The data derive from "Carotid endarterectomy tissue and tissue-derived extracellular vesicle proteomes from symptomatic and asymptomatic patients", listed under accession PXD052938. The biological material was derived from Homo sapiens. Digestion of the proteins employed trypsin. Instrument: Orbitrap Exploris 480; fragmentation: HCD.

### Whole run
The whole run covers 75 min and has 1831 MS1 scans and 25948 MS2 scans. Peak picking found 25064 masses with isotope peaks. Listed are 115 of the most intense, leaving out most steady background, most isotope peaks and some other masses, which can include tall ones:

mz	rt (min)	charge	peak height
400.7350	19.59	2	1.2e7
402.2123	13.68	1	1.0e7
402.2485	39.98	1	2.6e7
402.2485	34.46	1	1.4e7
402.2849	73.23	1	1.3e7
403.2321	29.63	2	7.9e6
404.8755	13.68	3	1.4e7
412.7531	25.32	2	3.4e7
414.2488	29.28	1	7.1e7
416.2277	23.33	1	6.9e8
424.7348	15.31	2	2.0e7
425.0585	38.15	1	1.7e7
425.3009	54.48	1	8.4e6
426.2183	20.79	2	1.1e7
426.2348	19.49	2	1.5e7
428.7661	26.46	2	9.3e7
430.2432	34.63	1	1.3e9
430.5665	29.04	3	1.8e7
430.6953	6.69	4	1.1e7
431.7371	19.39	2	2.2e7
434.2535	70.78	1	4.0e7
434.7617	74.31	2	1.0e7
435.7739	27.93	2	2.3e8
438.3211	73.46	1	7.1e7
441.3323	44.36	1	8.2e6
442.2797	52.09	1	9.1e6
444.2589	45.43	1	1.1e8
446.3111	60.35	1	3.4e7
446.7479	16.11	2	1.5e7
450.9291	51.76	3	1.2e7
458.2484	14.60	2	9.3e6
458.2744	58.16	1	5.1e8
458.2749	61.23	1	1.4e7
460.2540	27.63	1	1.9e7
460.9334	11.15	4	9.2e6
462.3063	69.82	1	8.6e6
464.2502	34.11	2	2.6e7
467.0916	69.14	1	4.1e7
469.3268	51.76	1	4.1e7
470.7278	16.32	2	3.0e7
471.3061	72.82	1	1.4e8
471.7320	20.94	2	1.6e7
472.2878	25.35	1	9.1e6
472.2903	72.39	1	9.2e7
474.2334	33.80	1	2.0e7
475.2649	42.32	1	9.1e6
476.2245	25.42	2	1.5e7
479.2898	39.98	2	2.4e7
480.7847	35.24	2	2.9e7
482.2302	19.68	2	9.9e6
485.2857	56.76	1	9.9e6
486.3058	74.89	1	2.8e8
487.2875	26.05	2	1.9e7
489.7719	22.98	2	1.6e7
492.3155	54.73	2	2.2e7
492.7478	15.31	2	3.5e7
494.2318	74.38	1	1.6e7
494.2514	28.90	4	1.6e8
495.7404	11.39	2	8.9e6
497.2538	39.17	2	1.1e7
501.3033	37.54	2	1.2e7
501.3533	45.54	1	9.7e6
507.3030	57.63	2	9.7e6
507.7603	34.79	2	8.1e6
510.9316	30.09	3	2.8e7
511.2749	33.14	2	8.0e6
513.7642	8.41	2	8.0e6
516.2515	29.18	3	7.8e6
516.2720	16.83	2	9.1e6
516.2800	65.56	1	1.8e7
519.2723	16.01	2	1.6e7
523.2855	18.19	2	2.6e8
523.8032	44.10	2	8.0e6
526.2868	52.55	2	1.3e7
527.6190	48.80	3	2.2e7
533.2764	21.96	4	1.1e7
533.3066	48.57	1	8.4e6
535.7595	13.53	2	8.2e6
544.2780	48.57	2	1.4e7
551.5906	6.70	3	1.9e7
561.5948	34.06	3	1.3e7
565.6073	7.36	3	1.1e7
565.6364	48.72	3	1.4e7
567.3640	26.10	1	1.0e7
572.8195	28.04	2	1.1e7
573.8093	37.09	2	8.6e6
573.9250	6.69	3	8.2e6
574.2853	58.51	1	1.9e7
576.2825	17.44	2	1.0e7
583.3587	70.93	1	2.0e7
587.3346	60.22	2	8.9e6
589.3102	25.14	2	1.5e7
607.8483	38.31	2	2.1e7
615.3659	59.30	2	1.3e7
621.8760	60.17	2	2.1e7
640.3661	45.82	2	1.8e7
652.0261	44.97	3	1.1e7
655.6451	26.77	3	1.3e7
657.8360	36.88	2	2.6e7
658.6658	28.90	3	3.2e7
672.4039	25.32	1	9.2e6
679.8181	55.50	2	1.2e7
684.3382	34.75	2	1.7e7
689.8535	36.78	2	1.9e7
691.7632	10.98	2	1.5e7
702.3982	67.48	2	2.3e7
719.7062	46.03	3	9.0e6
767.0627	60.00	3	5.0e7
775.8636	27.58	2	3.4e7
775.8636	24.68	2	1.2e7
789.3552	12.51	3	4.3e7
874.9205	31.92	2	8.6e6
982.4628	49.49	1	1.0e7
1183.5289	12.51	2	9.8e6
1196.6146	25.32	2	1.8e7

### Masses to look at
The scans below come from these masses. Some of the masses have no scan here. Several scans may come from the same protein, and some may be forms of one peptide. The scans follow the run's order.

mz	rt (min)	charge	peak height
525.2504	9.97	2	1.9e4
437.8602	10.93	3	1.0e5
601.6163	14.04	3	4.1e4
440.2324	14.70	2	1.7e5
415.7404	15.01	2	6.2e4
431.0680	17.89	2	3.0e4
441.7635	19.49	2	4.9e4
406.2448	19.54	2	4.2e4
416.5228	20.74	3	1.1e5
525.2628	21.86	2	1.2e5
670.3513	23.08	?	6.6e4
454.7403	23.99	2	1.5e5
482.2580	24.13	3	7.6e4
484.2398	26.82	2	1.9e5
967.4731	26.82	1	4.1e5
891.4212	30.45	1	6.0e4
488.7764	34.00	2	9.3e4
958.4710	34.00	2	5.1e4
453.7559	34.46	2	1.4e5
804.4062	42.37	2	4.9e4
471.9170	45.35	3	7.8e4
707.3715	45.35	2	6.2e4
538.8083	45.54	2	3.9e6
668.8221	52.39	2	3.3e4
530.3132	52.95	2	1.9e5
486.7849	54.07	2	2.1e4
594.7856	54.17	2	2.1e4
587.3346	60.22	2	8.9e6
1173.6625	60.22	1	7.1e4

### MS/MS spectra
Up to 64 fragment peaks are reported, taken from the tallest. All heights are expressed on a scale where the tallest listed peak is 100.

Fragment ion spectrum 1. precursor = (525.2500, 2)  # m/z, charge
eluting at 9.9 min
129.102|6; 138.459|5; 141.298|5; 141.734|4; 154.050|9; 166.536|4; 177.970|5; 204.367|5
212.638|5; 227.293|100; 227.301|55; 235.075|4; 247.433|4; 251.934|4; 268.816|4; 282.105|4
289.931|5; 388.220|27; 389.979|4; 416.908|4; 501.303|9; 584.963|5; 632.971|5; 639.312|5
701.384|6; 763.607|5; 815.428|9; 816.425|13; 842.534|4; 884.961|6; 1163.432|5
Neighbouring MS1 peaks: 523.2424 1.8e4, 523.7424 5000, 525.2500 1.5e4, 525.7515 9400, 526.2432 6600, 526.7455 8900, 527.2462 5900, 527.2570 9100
Ion assignments: 129.102 (y1-H2O), 235.075 (b2), 388.220 (y4), 501.303 (y5), 701.384 (y7), 815.428 (y8)
First choice: SM[+15.9949]NEAIPSGK
Confidence in the match: very likely, 90%
Protein: Kin of IRRE-like protein 1 (KIRREL1, Q96J84)

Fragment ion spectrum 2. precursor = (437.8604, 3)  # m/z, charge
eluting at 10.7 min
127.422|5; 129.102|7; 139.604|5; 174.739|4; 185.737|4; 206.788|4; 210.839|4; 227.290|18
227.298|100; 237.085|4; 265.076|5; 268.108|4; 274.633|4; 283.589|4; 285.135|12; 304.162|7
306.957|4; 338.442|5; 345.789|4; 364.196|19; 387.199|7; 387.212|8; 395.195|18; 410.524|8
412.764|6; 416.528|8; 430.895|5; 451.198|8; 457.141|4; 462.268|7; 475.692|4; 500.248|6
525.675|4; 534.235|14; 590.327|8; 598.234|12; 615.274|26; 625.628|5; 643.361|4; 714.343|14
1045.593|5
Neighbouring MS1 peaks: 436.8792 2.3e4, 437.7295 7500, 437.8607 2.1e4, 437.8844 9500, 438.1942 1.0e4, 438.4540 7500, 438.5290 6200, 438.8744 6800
Ion assignments: 304.162 (y2), 387.199 (y3-CH4SO), 416.528 (precursor-CH4SO^3+), 451.198 (y3), 500.248 (b4), 534.235 (y4-CH4SO), 598.234 (y4), 615.274 (b5), 714.343 (b6)
First choice: DRVEDVM[+15.9949]M[+15.9949]ER
Confidence in the match: near certain, 99%
Protein: Laminin subunit beta-1 (LAMB1, P07942)

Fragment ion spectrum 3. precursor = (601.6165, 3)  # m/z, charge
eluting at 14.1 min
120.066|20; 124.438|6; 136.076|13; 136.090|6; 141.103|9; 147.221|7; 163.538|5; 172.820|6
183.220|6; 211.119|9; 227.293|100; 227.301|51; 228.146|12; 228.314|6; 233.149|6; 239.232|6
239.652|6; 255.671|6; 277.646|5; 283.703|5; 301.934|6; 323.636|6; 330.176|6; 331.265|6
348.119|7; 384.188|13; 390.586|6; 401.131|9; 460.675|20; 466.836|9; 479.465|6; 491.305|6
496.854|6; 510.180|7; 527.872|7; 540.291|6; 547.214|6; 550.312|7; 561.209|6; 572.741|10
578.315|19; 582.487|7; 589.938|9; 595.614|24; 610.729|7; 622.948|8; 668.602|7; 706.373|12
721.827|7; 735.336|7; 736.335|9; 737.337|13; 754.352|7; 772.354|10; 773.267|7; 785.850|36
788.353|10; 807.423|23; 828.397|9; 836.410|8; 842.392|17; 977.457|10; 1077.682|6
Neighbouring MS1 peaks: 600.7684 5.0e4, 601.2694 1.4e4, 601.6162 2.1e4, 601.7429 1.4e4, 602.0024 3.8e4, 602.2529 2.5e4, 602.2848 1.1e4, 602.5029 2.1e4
Ion assignments: 120.066 (y1), 211.119 (b2-NH3), 228.146 (b2), 233.149 (y2), 550.312 (b5), 595.614 (precursor-H2O^3+), 721.827 (b12^2+), 785.850 (b13^2+), 788.353 (y13^2+), 842.392 (b14^2+)
First choice: ARPPQEDM[+15.9949]TDREQLT
Confidence in the match: likely, 65%
Protein: Integrin alpha-8 (ITGA8, P53708), if the peptide is right

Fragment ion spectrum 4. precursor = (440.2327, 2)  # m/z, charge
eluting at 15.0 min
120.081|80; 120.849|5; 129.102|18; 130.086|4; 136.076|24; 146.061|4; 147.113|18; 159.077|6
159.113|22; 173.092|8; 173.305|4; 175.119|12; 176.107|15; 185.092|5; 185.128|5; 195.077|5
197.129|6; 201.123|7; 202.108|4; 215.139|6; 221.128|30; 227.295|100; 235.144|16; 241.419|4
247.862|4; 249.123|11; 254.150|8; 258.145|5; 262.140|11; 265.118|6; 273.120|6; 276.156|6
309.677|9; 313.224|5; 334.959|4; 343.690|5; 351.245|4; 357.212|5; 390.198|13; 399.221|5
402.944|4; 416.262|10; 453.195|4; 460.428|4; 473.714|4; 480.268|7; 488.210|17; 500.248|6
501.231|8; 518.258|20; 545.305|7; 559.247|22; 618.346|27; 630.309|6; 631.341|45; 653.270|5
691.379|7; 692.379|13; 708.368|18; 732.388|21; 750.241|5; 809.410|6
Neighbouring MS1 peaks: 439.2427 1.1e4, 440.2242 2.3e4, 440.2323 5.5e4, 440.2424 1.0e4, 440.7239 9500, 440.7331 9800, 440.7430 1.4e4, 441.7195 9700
Ion assignments: 120.081 (immonium F), 129.102 (y1-H2O), 130.086 (y1-NH3), 147.113 (y1), 221.128 (a2), 249.123 (b2), 258.145 (y2-H2O), 276.156 (y2), 390.198 (y3), 500.248 (y4-H2O), 501.231 (y4-NH3), 518.258 (y4), 631.341 (y5), 732.388 (y6)
First choice: FTIQNEK
Confidence in the match: near certain, 99%
Protein: Phospholipid scramblase 1 (PLSCR1, O15162)

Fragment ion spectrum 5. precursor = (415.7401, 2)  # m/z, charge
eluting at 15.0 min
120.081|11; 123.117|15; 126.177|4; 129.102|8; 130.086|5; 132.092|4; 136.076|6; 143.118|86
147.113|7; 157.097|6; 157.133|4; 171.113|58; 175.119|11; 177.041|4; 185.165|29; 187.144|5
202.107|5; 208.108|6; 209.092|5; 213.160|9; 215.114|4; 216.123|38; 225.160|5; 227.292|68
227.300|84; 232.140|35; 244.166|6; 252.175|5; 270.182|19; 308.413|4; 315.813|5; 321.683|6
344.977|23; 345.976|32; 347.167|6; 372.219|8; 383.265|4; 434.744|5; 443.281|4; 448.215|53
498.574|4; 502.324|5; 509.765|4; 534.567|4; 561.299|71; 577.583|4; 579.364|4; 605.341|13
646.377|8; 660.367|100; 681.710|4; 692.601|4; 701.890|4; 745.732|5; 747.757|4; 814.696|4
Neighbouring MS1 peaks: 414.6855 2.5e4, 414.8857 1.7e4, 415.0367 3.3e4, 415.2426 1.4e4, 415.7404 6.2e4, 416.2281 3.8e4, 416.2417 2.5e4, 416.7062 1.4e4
Ion assignments: 143.118 (a2), 171.113 (b2), 175.119 (y1), 185.165 (int(VI-CO)), 213.160 (int(VI)), 215.114 (y2-NH3), 232.140 (y2), 270.182 (b3), 321.683 (y6-H2O^2+), 347.167 (y3), 383.265 (b4), 448.215 (y4), 561.299 (y5), 660.367 (y6)
First choice: AVVITDGR
Confidence in the match: near certain, 99%
Protein: Collagen alpha-2(VI) chain (COL6A2, P12110)

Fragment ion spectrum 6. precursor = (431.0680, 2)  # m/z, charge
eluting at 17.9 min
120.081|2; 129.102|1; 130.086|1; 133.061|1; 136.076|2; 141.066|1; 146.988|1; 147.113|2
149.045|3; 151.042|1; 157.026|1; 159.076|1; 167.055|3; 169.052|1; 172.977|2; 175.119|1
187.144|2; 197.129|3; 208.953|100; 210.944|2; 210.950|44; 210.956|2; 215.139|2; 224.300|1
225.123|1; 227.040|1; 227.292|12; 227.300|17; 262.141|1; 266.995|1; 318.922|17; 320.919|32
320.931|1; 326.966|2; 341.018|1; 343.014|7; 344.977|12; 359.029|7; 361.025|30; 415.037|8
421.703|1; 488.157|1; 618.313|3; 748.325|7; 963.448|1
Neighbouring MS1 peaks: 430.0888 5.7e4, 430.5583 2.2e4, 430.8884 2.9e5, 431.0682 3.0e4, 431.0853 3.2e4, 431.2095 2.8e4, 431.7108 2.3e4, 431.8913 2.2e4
Ion assignments: nothing assigned
First choice: no confident match

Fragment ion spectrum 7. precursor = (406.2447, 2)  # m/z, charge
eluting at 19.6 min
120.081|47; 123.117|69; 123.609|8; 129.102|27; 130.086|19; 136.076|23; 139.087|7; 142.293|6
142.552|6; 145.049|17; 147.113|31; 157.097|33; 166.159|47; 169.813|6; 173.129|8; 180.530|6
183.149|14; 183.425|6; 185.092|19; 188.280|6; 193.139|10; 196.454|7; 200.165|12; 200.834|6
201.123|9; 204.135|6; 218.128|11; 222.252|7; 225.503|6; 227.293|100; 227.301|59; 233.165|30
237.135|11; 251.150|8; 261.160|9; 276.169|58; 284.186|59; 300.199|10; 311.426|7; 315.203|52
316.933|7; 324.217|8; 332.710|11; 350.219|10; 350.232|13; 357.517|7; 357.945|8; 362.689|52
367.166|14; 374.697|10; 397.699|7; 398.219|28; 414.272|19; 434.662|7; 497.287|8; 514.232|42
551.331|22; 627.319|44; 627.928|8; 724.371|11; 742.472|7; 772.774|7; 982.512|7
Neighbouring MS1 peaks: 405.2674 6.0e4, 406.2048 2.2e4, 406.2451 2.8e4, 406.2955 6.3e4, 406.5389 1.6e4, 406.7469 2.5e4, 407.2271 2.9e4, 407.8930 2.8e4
Ion assignments: 120.081 (immonium F), 129.102 (y1-H2O), 130.086 (y1-NH3), 147.113 (y1), 201.123 (y2-NH3), 233.165 (a2), 261.160 (b2), 276.169 (y5^2+), 315.203 (y3), 332.710 (y6^2+), 350.219 (int(LHV)), 398.219 (b3), 414.272 (y4), 497.287 (b4), 551.331 (y5)
First choice: FLHVPAK
Confidence in the match: near certain, 98%
Protein: Nidogen-1 (NID1, P14543)

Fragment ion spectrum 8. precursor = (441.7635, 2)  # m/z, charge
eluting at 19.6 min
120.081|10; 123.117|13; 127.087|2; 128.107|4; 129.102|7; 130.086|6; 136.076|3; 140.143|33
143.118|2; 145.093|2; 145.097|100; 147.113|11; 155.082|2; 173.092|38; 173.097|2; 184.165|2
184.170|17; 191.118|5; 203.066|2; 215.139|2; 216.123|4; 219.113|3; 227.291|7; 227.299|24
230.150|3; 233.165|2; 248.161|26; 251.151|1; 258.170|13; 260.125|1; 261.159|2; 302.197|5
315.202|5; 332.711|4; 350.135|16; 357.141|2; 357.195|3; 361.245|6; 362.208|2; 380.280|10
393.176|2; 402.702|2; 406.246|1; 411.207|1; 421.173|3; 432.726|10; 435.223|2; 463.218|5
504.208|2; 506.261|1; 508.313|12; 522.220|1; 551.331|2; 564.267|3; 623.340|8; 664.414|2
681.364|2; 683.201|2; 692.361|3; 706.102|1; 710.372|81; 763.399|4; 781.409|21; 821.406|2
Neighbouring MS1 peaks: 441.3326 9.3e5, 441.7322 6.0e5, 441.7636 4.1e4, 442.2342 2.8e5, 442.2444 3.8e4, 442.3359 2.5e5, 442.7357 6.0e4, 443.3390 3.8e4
Compared with scan 7, the neutral mass is about 71.04 Da heavier. The peaks in common include that scan's y1, y3, y5 and y6^2+.
Ion assignments: 120.081 (immonium F), 129.102 (y1-H2O), 130.086 (y1-NH3), 147.113 (y1), 191.118 (a2), 219.113 (b2), 315.202 (y3), 332.711 (y6^2+), 406.246 (y7^2+), 551.331 (y5), 664.414 (y6)
First choice: AFLHVPAK
Confidence in the match: very likely, 90%
Protein: Nidogen-1 (NID1, P14543)
Probable second peptide in the scan: TASDFITK [z=2] - 173.092 (b2), 248.161 (y2), 260.125 (b3), 361.245 (y3), 508.313 (y4), 522.220 (b5), 623.340 (y5), 710.372 (y6), 781.409 (y7)

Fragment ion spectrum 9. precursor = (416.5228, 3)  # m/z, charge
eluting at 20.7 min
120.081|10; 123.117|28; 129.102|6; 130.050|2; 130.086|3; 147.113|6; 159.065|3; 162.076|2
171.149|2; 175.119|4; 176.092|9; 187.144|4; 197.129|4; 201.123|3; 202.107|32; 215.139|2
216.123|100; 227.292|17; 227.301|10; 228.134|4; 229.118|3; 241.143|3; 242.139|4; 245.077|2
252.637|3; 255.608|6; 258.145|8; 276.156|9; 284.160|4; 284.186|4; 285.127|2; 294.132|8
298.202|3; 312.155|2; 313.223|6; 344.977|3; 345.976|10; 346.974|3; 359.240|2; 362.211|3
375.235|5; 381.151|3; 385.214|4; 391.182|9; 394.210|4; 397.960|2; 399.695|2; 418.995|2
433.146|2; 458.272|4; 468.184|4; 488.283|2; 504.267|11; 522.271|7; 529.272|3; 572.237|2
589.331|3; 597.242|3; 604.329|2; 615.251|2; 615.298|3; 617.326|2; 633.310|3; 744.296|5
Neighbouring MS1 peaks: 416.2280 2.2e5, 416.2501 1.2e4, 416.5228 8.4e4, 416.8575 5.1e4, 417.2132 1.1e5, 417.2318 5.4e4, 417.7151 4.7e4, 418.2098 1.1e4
Ion assignments: 120.081 (immonium F), 129.102 (y1-H2O), 130.086 (y1-NH3), 147.113 (y1), 252.637 (y4^2+), 258.145 (y2-H2O), 276.156 (y2), 381.151 (b3), 391.182 (y3), 468.184 (b4), 504.267 (y4), 597.242 (b5-H2O), 615.251 (b5), 615.298 (y5-H2O), 633.310 (y5), 744.296 (b6)
First choice: DQHSFELDEK
Confidence in the match: near certain, 99%
Protein: Atlastin-3 (ATL3, Q6DD88)

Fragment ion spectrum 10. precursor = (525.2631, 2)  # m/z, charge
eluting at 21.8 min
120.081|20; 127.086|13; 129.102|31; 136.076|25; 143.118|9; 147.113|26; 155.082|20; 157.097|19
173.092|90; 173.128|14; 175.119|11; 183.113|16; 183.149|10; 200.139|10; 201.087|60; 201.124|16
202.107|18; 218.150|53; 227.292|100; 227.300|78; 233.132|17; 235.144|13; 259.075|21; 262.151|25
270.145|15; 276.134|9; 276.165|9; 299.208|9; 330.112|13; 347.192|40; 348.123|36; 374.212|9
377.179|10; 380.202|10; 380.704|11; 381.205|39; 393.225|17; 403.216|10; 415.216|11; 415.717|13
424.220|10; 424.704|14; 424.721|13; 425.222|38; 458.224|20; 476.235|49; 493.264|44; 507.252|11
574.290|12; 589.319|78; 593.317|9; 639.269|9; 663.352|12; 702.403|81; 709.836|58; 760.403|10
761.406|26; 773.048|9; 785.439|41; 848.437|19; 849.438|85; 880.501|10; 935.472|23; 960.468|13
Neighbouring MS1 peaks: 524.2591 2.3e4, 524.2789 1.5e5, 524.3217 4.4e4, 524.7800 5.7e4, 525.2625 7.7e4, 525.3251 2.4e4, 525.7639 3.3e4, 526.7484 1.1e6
Ion assignments: 129.102 (y1-H2O), 147.113 (y1), 173.092 (a2), 200.139 (y2-H2O), 201.087 (b2), 201.124 (y2-NH3), 218.150 (y2), 330.112 (b3-H2O), 347.192 (y3), 348.123 (b3), 374.212 (int(M[+15.9949]LL)), 393.225 (y7-CH4SO^2+), 425.222 (y7^2+), 458.224 (y4-H2O), 476.235 (y4), 493.264 (precursor-CH4SO^2+), 574.290 (b5), 589.319 (y5), 702.403 (y6), 785.439 (y7-CH4SO), 849.438 (y7), 960.468 (y8-H2O)
First choice: AEM[+15.9949]LLEEAK
Confidence in the match: near certain, 99%
Protein: Laminin subunit beta-1 (LAMB1, P07942)

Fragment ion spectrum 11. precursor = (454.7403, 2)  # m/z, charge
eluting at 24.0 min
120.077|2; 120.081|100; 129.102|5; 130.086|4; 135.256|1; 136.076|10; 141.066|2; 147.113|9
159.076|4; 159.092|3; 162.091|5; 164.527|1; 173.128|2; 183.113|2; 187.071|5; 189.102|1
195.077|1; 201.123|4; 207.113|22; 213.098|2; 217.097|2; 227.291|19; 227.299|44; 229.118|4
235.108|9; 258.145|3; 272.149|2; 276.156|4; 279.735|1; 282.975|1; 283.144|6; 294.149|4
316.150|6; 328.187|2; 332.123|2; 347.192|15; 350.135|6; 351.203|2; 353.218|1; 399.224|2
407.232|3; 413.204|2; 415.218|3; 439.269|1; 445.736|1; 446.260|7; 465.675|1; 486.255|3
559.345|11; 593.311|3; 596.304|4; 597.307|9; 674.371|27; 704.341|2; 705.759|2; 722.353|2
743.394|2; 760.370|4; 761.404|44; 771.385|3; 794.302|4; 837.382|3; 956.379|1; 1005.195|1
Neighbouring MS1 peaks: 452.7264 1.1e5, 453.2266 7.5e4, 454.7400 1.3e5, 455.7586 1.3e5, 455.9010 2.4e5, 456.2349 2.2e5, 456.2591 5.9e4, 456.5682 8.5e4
Ion assignments: 120.081 (immonium F), 129.102 (y1-H2O), 130.086 (y1-NH3), 147.113 (y1), 201.123 (int(DL-CO)), 207.113 (a2), 217.097 (b2-H2O), 229.118 (int(DL)), 235.108 (b2), 258.145 (y2-H2O), 276.156 (y2), 316.150 (int(SDL)), 328.187 (int(DLV)), 332.123 (b3-H2O), 347.192 (y3), 350.135 (b3), 399.224 (int(DLVA)), 415.218 (int(SDLV)), 445.736 (precursor-H2O^2+), 446.260 (y4), 559.345 (y5), 674.371 (y6), 743.394 (y7-H2O), 761.404 (y7)
First choice: FSDLVAEK
Confidence in the match: near certain, 99%
Protein: Collagen alpha-2(VI) chain (COL6A2, P12110)

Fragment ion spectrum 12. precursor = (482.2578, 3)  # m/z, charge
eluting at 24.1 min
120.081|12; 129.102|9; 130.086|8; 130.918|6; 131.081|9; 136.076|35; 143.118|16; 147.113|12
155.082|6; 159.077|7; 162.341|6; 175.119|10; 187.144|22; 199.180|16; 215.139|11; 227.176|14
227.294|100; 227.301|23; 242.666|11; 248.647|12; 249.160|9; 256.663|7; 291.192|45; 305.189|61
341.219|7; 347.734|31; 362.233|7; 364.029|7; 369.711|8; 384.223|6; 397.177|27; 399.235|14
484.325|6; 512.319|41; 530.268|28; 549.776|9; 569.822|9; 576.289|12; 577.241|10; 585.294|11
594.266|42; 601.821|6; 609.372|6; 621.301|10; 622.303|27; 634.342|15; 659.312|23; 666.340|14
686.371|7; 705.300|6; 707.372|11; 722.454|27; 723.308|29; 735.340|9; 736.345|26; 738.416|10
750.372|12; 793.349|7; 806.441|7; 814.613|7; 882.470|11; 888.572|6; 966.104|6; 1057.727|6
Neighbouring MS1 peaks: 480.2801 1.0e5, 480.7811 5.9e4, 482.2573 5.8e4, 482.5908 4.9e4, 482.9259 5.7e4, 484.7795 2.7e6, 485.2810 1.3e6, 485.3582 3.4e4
Ion assignments: 175.119 (y1), 215.139 (a2), 256.663 (b4^2+), 305.189 (b5^2+), 399.235 (b3), 484.325 (a4), 512.319 (b4), 530.268 (y5-CH4SO), 569.822 (y10-CH4SO^2+), 577.241 (y5-NH3), 594.266 (y5), 601.821 (y10^2+), 609.372 (b5), 634.342 (y11-CH4SO^2+), 659.312 (y6-CH4SO), 666.340 (y11^2+), 705.300 (y6-H2O), 722.454 (b6), 723.308 (y6)
First choice: IERLPLEGNTM[+15.9949]R
Confidence in the match: near certain, 99%
Protein: Nidogen-1 (NID1, P14543)

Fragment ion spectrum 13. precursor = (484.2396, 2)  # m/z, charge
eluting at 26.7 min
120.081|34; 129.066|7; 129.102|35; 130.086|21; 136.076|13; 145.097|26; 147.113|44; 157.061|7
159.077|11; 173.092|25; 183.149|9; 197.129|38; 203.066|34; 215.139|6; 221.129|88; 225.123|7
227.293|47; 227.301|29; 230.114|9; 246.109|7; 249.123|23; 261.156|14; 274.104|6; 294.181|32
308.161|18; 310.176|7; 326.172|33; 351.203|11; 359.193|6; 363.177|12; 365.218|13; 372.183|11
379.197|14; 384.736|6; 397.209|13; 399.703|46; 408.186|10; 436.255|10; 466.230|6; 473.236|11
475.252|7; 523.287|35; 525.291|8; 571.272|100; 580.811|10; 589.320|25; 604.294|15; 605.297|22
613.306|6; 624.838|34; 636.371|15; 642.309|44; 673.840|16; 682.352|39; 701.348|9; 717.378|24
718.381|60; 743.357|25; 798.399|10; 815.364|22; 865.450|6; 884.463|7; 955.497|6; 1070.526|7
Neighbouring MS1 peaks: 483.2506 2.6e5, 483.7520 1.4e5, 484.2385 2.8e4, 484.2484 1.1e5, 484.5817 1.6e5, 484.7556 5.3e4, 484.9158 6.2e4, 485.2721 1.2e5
Ion assignments: 129.102 (y1-H2O), 130.086 (y1-NH3), 136.076 (immonium Y), 147.113 (y1), 197.129 (a2), 225.123 (b2), 246.109 (int(ASS)), 308.161 (b3-H2O), 310.176 (y2), 326.172 (b3), 363.177 (y7-H2O^2+), 372.183 (y7^2+), 379.197 (b4-H2O), 397.209 (b4), 466.230 (b5-H2O), 571.272 (b6), 642.309 (y6), 743.357 (y7)
First choice: [-17.0265]-QITASSSYK
Confidence in the match: near certain, 99%
Protein: Lactadherin (MFGE8, Q08431)

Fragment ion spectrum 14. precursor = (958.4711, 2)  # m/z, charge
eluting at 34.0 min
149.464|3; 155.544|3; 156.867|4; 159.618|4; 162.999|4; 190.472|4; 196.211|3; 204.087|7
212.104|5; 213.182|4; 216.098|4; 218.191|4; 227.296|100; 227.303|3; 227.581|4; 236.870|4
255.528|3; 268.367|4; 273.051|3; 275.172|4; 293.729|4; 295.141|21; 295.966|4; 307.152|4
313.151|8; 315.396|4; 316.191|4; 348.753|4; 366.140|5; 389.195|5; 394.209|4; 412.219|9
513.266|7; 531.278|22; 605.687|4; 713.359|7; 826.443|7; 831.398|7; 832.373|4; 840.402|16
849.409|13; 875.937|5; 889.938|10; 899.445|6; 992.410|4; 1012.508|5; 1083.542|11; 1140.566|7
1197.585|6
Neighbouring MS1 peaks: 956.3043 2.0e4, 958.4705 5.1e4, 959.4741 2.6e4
Ion assignments: 295.141 (int(TPN-H2O)), 313.151 (int(TPN)), 412.219 (int(PNTV)), 513.266 (y5-H2O), 531.278 (y5), 713.359 (b7), 826.443 (b8), 840.402 (b18-H2O^2+), 849.409 (b18^2+), 889.938 (b19-H2O^2+), 1012.508 (b10), 1083.542 (b11), 1140.566 (b12), 1197.585 (b13)
First choice: ALRDGAELGEAGGSTPNTVT
Confidence in the match: very likely, 90%
Protein: Mas-related G-protein coupled receptor member F (MRGPRF, Q96AM1)

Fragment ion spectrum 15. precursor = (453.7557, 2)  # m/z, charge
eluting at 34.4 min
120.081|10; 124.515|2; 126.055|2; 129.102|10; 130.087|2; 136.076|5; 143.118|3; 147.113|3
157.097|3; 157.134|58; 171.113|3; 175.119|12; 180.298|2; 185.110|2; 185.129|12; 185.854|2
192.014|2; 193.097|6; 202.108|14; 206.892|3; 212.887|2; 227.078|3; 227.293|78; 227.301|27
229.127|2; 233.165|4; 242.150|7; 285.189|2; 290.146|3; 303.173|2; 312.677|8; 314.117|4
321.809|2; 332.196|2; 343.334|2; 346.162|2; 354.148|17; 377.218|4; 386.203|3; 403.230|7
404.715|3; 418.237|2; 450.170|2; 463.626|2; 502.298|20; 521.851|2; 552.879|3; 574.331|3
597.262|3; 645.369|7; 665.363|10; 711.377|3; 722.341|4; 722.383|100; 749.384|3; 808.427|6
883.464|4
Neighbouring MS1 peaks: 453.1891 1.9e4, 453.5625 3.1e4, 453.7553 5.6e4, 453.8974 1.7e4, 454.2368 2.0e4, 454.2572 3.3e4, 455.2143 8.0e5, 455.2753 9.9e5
Ion assignments: 136.076 (immonium Y), 143.118 (int(LG-CO)), 157.134 (a2), 171.113 (int(LG)), 175.119 (y1), 185.129 (b2), 242.150 (b3), 290.146 (y2), 386.203 (y3-NH3), 403.230 (y3), 418.237 (y7^2+), 502.298 (y4), 665.363 (y5), 722.383 (y6)
First choice: ALGYVLDR
Confidence in the match: near certain, 99%
Protein: Inositol polyphosphate-5-phosphatase A (INPP5A, Q14642)

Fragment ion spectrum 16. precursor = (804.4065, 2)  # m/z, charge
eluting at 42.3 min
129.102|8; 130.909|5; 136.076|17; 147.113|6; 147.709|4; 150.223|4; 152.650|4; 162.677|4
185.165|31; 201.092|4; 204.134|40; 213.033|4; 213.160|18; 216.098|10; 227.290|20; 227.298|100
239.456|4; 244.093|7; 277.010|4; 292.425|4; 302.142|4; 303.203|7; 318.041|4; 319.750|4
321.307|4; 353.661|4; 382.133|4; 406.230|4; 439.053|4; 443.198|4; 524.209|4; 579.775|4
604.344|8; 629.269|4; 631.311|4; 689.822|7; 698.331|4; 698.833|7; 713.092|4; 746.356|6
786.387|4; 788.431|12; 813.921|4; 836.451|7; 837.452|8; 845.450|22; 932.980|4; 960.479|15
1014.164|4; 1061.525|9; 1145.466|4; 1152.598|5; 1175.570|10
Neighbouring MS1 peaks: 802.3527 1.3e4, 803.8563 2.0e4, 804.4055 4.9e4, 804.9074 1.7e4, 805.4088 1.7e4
Ion assignments: 129.102 (y1-H2O), 136.076 (immonium Y), 147.113 (y1), 185.165 (a2), 204.134 (y2), 213.160 (b2), 216.098 (int(NT)), 303.203 (y3), 579.775 (y12-NH3^2+), 604.344 (y6), 631.311 (b6-NH3), 689.822 (y14-NH3^2+), 698.331 (y14^2+), 746.356 (y15-NH3^2+), 788.431 (y8), 845.450 (y9), 960.479 (y10), 1061.525 (y11), 1175.570 (y12)
First choice: VIYGNTDGPSGPFVGK
Confidence in the match: near certain, 99%
Protein: Sushi domain-containing protein 5 (SUSD5, O60279)

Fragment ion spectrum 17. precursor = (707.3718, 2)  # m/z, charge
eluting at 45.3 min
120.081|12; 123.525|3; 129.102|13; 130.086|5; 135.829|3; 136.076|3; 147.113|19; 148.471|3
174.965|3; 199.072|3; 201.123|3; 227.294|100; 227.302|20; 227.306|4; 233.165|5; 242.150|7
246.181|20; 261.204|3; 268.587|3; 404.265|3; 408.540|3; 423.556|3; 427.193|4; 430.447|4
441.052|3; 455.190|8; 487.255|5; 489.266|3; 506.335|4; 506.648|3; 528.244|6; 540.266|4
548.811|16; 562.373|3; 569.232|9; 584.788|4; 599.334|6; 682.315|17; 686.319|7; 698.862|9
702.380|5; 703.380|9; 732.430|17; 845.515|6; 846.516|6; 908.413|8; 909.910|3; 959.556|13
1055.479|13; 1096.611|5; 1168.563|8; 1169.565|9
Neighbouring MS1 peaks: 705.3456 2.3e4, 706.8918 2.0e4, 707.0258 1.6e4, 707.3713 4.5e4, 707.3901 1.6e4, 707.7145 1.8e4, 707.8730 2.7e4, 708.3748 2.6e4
Ion assignments: 120.081 (immonium F), 129.102 (y1-H2O), 130.086 (y1-NH3), 147.113 (y1), 199.072 (b2-H2O), 246.181 (y2), 427.193 (a4), 455.190 (b4), 487.255 (int(LPEF)), 506.335 (y4), 528.244 (b9^2+), 548.811 (y9^2+), 569.232 (b5), 584.788 (b10^2+), 599.334 (y10^2+), 682.315 (b6), 698.862 (precursor-NH3^2+), 732.430 (y6), 845.515 (y7), 846.516 (y7 isotope), 908.413 (b8), 959.556 (y8), 1055.479 (b9), 1096.611 (y9), 1168.563 (b10), 1169.565 (b10 isotope)
First choice: DTTHNLPEFIVK
Confidence in the match: near certain, 99%
Protein: Plexin-B2 (PLXNB2, O15031)

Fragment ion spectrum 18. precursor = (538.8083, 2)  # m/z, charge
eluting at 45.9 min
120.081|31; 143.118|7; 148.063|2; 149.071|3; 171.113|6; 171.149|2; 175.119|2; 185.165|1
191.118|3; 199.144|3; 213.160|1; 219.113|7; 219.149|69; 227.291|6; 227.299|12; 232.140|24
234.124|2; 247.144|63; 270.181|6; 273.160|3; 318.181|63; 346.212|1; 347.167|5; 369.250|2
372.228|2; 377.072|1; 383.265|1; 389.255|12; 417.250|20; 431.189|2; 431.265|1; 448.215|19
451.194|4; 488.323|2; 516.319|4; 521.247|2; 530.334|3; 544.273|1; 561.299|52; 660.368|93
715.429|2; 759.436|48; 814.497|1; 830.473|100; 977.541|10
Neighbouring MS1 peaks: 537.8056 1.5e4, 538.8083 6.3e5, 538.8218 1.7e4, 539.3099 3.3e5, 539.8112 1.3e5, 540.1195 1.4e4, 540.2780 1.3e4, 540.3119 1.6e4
Relative to scan 5, the neutral mass is about 246.14 Da heavier. Recurring here: scan 5's y1, y2, y3, y4, y5 and y6. Shifted by that mass: scan 5's b2 to 417.250 (b4 here), b3 to 516.319 (b5 here).
Ion assignments: 120.081 (immonium F), 143.118 (int(AV-CO)), 171.113 (int(AV)), 171.149 (int(VV-CO)), 175.119 (y1), 185.165 (int(VI-CO)), 191.118 (int(FA-CO)), 199.144 (int(VV)), 213.160 (int(VI)), 219.113 (int(FA)), 219.149 (a2), 232.140 (y2), 247.144 (b2), 270.181 (int(AVV)), 318.181 (b3), 347.167 (y3), 383.265 (int(AVVI)), 389.255 (a4), 417.250 (b4), 431.189 (y4-NH3), 448.215 (y4), 488.323 (a5), 516.319 (b5), 544.273 (y5-NH3), 561.299 (y5), 660.368 (y6), 759.436 (y7), 830.473 (y8), 977.541 (y9)
First choice: VFAVVITDGR
Confidence in the match: near certain, 99%
Protein: Collagen alpha-2(VI) chain (COL6A2, P12110)

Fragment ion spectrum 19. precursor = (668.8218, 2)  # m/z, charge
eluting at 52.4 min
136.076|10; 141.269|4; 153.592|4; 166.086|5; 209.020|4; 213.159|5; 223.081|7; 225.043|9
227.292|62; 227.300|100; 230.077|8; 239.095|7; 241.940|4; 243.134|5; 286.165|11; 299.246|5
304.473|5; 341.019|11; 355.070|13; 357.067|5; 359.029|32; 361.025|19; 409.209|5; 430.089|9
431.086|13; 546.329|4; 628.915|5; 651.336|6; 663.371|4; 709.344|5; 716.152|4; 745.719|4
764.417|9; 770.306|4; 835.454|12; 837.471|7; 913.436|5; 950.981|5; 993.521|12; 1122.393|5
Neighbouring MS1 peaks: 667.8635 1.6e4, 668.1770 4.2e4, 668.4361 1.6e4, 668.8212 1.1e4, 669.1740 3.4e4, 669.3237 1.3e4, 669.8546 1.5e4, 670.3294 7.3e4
Ion assignments: 230.077 (b2), 409.209 (y3), 651.336 (y5), 764.417 (y6), 835.454 (y7), 993.521 (y9)
First choice: DNNGTALLEFDK
Confidence in the match: very likely, 90%
Protein: Inositol polyphosphate-5-phosphatase A (INPP5A, Q14642)

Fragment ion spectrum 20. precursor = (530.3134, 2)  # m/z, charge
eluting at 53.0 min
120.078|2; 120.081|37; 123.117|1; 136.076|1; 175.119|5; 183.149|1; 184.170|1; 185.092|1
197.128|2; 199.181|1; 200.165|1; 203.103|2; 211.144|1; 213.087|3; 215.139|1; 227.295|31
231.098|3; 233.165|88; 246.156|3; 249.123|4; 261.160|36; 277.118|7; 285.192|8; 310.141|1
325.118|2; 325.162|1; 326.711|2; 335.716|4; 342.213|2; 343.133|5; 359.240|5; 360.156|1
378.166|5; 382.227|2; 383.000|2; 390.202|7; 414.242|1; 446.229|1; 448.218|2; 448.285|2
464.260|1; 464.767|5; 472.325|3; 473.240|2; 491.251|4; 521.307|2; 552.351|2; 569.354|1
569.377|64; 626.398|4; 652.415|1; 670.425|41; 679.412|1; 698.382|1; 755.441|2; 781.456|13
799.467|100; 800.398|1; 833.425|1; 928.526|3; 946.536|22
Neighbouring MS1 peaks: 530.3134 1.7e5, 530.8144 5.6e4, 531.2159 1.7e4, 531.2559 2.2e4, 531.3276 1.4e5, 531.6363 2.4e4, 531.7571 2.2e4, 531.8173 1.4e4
Ion assignments: 120.081 (immonium F), 175.119 (y1), 183.149 (int(PI-CO)), 203.103 (int(ET-CO)), 211.144 (int(PI)), 213.087 (int(ET-H2O)), 231.098 (int(ET)), 233.165 (a2), 246.156 (y2), 249.123 (int(FE-CO)), 261.160 (b2), 277.118 (int(FE)), 285.192 (y5^2+), 326.711 (y6-H2O^2+), 335.716 (y6^2+), 342.213 (y3-NH3), 359.240 (y3), 360.156 (int(FET-H2O)), 378.166 (int(FET)), 390.202 (b3), 464.767 (y8-H2O^2+), 472.325 (y4), 473.240 (b4-H2O), 491.251 (b4), 521.307 (precursor-H2O^2+), 552.351 (y5-NH3), 569.377 (y5), 652.415 (y6-H2O), 670.425 (y6), 781.456 (y7-H2O), 799.467 (y7), 928.526 (y8-H2O), 946.536 (y8)
First choice: LFETPILAR
Confidence in the match: near certain, 99%
Protein: Lactadherin (MFGE8, Q08431)

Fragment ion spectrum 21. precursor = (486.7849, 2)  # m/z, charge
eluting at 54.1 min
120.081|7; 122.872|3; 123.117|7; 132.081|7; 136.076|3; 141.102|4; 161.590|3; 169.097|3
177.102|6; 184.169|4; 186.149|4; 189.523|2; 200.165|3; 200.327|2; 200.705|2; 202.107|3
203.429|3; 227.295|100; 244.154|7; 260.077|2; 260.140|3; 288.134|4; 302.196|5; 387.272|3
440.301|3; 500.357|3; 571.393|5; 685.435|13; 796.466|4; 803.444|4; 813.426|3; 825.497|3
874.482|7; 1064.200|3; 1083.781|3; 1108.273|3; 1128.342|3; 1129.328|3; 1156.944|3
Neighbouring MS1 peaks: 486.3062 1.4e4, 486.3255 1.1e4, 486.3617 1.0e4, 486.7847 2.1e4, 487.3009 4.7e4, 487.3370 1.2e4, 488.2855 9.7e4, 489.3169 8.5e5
Ion assignments: 260.140 (a2), 288.134 (b2), 500.357 (y4), 571.393 (y5), 685.435 (y6)
First choice: TWNAVLLR
Confidence in the match: very likely, 90%
Protein: UDP-glucose 4-epimerase (GALE, Q14376)

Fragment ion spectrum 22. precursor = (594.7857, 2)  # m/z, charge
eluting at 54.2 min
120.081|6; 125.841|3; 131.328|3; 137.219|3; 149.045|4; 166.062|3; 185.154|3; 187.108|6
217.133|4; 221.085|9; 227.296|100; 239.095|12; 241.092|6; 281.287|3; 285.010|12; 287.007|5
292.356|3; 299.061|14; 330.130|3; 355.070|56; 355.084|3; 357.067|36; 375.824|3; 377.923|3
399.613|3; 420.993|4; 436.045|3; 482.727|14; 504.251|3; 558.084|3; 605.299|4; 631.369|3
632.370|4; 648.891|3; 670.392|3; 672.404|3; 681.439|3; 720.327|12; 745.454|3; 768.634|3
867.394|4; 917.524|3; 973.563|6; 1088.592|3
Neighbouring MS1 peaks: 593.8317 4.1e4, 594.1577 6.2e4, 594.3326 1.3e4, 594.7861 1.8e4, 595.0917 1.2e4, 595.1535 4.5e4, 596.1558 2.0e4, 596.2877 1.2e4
Ion assignments: 120.081 (immonium F), 482.727 (y8^2+), 504.251 (y4), 605.299 (y5), 720.327 (y6), 867.394 (y7)
First choice: [-17.0265]-QIPFDTTNNR
Confidence in the match: very likely, 90%
Protein: Integrin alpha-8 (ITGA8, P53708)

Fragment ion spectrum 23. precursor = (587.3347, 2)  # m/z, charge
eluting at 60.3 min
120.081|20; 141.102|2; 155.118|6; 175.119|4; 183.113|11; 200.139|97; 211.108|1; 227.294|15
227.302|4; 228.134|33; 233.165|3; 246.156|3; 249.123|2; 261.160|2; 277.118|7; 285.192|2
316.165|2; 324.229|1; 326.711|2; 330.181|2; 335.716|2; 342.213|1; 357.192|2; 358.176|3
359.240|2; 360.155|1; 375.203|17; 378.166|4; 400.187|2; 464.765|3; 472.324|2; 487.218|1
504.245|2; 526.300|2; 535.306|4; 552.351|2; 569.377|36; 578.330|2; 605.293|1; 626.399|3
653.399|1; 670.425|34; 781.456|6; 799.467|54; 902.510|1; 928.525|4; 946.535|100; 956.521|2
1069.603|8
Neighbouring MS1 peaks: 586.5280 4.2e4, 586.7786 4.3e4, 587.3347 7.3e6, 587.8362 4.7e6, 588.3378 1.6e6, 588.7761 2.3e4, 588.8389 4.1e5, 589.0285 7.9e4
Relative to scan 20, the neutral mass is about 114.04 Da heavier. Shared peaks include scan 20's y3, y4, y5, y5^2+, y6, y6^2+, y7 and y8. Moved by the same mass: scan 20's b2 to 375.203 (b3 here), b3 to 504.245 (b4 here), b4 to 605.293 (b5 here).
Ion assignments: 120.081 (immonium F), 175.119 (y1), 200.139 (a2), 211.108 (b2-NH3), 228.134 (b2), 233.165 (int(LF-CO)), 246.156 (y2), 249.123 (int(FE-CO)), 261.160 (int(LF)), 277.118 (int(FE)), 285.192 (y5^2+), 324.229 (int(PIL)), 326.711 (y6-H2O^2+), 335.716 (y6^2+), 342.213 (y3-NH3), 357.192 (b3-H2O), 358.176 (b3-NH3), 359.240 (y3), 360.155 (int(FET-H2O)), 375.203 (b3), 378.166 (int(FET)), 464.765 (y8-H2O^2+), 472.324 (y4), 487.218 (b4-NH3), 504.245 (b4), 552.351 (y5-NH3), 569.377 (y5), 578.330 (precursor-H2O^2+), 605.293 (b5), 653.399 (y6-NH3), 670.425 (y6), 781.456 (y7-H2O), 799.467 (y7), 946.535 (y8)
First choice: NLFETPILAR
Confidence in the match: near certain, 99%
Protein: Lactadherin (MFGE8, Q08431)

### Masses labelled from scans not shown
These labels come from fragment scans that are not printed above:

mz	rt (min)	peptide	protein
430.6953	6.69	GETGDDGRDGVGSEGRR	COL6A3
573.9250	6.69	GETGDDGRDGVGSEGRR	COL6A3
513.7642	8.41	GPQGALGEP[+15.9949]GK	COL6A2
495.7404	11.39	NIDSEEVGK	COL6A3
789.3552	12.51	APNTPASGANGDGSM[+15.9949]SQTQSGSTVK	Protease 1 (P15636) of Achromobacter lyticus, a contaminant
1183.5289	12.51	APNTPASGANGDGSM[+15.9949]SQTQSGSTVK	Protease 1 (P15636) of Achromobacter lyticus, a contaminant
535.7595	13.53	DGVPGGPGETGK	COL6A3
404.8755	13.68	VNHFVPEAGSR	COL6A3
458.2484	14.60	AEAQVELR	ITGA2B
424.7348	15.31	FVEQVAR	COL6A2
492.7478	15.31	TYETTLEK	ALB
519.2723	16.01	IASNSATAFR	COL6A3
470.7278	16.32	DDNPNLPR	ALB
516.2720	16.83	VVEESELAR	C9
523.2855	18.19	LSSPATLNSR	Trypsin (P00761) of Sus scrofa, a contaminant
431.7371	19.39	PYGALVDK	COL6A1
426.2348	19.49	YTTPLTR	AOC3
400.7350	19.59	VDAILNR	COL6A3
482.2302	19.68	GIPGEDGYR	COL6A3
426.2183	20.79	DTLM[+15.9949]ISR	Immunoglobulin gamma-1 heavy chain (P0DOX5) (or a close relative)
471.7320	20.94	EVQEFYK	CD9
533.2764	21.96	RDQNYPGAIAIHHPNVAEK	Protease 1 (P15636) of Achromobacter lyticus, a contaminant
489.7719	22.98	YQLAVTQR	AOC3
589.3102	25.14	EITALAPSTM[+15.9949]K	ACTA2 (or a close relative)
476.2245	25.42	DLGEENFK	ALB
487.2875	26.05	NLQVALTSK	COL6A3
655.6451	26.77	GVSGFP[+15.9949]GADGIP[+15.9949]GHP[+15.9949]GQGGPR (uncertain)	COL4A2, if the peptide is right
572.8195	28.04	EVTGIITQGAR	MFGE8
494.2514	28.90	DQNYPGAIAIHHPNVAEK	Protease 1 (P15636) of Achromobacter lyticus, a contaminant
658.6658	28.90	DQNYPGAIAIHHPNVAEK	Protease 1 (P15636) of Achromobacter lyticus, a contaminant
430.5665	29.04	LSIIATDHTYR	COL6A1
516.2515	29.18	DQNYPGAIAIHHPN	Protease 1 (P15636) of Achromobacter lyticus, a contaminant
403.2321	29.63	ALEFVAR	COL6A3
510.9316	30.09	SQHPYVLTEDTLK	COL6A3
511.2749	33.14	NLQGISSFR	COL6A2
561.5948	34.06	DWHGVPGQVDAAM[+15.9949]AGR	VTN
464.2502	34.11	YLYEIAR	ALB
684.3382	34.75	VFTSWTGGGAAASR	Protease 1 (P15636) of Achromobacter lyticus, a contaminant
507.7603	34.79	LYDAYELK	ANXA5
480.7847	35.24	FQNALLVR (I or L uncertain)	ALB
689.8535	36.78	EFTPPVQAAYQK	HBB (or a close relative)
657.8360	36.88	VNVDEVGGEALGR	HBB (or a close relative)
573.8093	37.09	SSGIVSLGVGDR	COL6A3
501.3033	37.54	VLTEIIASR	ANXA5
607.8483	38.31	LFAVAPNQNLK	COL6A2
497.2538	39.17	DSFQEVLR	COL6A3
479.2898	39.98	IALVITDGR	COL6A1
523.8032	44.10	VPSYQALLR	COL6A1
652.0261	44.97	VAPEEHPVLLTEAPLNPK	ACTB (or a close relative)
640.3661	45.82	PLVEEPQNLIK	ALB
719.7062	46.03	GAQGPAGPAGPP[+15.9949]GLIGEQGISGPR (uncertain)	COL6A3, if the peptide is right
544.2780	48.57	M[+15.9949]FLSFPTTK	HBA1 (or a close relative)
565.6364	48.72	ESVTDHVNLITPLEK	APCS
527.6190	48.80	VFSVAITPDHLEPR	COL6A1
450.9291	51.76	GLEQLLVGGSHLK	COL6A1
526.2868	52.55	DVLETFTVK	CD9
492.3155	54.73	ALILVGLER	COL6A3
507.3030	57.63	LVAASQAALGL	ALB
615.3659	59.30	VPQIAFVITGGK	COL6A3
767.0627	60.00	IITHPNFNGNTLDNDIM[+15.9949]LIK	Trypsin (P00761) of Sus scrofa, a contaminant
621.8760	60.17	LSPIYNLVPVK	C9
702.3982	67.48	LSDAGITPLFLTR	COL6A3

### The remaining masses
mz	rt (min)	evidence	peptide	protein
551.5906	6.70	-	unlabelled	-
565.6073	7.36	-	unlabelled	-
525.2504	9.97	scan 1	SM[+15.9949]NEAIPSGK	KIRREL1
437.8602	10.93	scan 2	DRVEDVM[+15.9949]M[+15.9949]ER	LAMB1
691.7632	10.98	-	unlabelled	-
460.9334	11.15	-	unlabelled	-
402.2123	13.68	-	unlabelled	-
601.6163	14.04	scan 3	ARPPQEDM[+15.9949]TDREQLT (uncertain)	ITGA8, if the peptide is right
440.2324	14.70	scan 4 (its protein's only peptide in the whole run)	FTIQNEK	PLSCR1 (rests on one peptide)
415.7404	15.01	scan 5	AVVITDGR	COL6A2
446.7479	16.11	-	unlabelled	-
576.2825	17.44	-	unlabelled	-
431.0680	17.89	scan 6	unlabelled	-
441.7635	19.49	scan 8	AFLHVPAK	NID1
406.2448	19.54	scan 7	FLHVPAK	NID1
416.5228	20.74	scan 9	DQHSFELDEK	ATL3
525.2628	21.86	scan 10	AEM[+15.9949]LLEEAK	LAMB1
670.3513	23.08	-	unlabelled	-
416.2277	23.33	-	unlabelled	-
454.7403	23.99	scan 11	FSDLVAEK	COL6A2
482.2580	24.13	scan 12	IERLPLEGNTM[+15.9949]R	NID1
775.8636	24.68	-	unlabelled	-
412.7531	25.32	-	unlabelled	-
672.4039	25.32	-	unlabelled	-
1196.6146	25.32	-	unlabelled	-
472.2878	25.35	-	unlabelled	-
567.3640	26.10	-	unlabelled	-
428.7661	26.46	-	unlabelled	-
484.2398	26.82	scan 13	[-17.0265]-QITASSSYK	MFGE8
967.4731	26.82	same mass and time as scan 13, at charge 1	[-17.0265]-QITASSSYK	MFGE8
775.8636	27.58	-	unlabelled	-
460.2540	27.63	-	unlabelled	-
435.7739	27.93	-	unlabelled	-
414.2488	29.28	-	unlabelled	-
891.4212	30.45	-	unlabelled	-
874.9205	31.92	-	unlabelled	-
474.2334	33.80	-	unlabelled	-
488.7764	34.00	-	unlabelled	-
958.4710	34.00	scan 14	ALRDGAELGEAGGSTPNTVT	MRGPRF
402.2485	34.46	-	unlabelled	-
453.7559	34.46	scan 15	ALGYVLDR	INPP5A
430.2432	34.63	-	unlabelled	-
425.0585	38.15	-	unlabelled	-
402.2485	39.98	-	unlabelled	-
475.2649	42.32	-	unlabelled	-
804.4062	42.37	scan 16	VIYGNTDGPSGPFVGK	SUSD5
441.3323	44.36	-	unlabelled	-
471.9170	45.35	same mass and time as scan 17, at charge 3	DTTHNLPEFIVK	PLXNB2
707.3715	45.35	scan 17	DTTHNLPEFIVK	PLXNB2
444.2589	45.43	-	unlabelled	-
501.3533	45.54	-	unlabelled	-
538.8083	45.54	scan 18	VFAVVITDGR	COL6A2
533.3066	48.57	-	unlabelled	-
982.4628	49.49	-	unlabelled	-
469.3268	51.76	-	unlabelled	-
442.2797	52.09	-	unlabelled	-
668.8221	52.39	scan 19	DNNGTALLEFDK	INPP5A
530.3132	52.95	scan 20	LFETPILAR	MFGE8
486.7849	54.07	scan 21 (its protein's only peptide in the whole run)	TWNAVLLR	GALE (rests on one peptide)
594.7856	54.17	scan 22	[-17.0265]-QIPFDTTNNR	ITGA8
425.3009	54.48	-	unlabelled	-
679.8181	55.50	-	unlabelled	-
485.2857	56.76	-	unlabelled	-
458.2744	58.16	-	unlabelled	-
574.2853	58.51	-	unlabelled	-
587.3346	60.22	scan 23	NLFETPILAR	MFGE8
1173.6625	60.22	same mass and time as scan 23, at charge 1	NLFETPILAR	MFGE8
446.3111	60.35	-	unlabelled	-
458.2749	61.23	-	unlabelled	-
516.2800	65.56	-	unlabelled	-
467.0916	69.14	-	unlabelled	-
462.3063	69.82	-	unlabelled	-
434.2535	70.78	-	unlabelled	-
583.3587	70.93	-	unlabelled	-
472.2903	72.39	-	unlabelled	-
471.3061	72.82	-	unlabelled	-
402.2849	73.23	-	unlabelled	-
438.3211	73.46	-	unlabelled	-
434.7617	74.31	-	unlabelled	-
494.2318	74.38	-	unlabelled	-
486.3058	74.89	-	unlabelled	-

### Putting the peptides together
- Scans 2 and 10: 2 peptides of Laminin subunit beta-1 (LAMB1, P07942). These scans cover residues 1354-1363 and 1571-1579 of its 1786 residues.
- Scans 5, 11 and 18: 3 peptides of Collagen alpha-2(VI) chain (COL6A2, P12110). These scans cover residues 725-734 and 789-796 of its 1019 residues.
- Scans 7, 8 and 12: 3 peptides of Nidogen-1 (NID1, P14543). These scans cover residues 954-965 and 971-978 of its 1247 residues.
- Scans 13, 20 and 23: 3 peptides of Lactadherin (MFGE8, Q08431). These scans cover residues 245-253 and 356-365 of its 387 residues.
- Scans 15 and 19: 2 peptides of Inositol polyphosphate-5-phosphatase A (INPP5A, Q14642). These scans cover residues 209-216 and 296-307 of its 412 residues.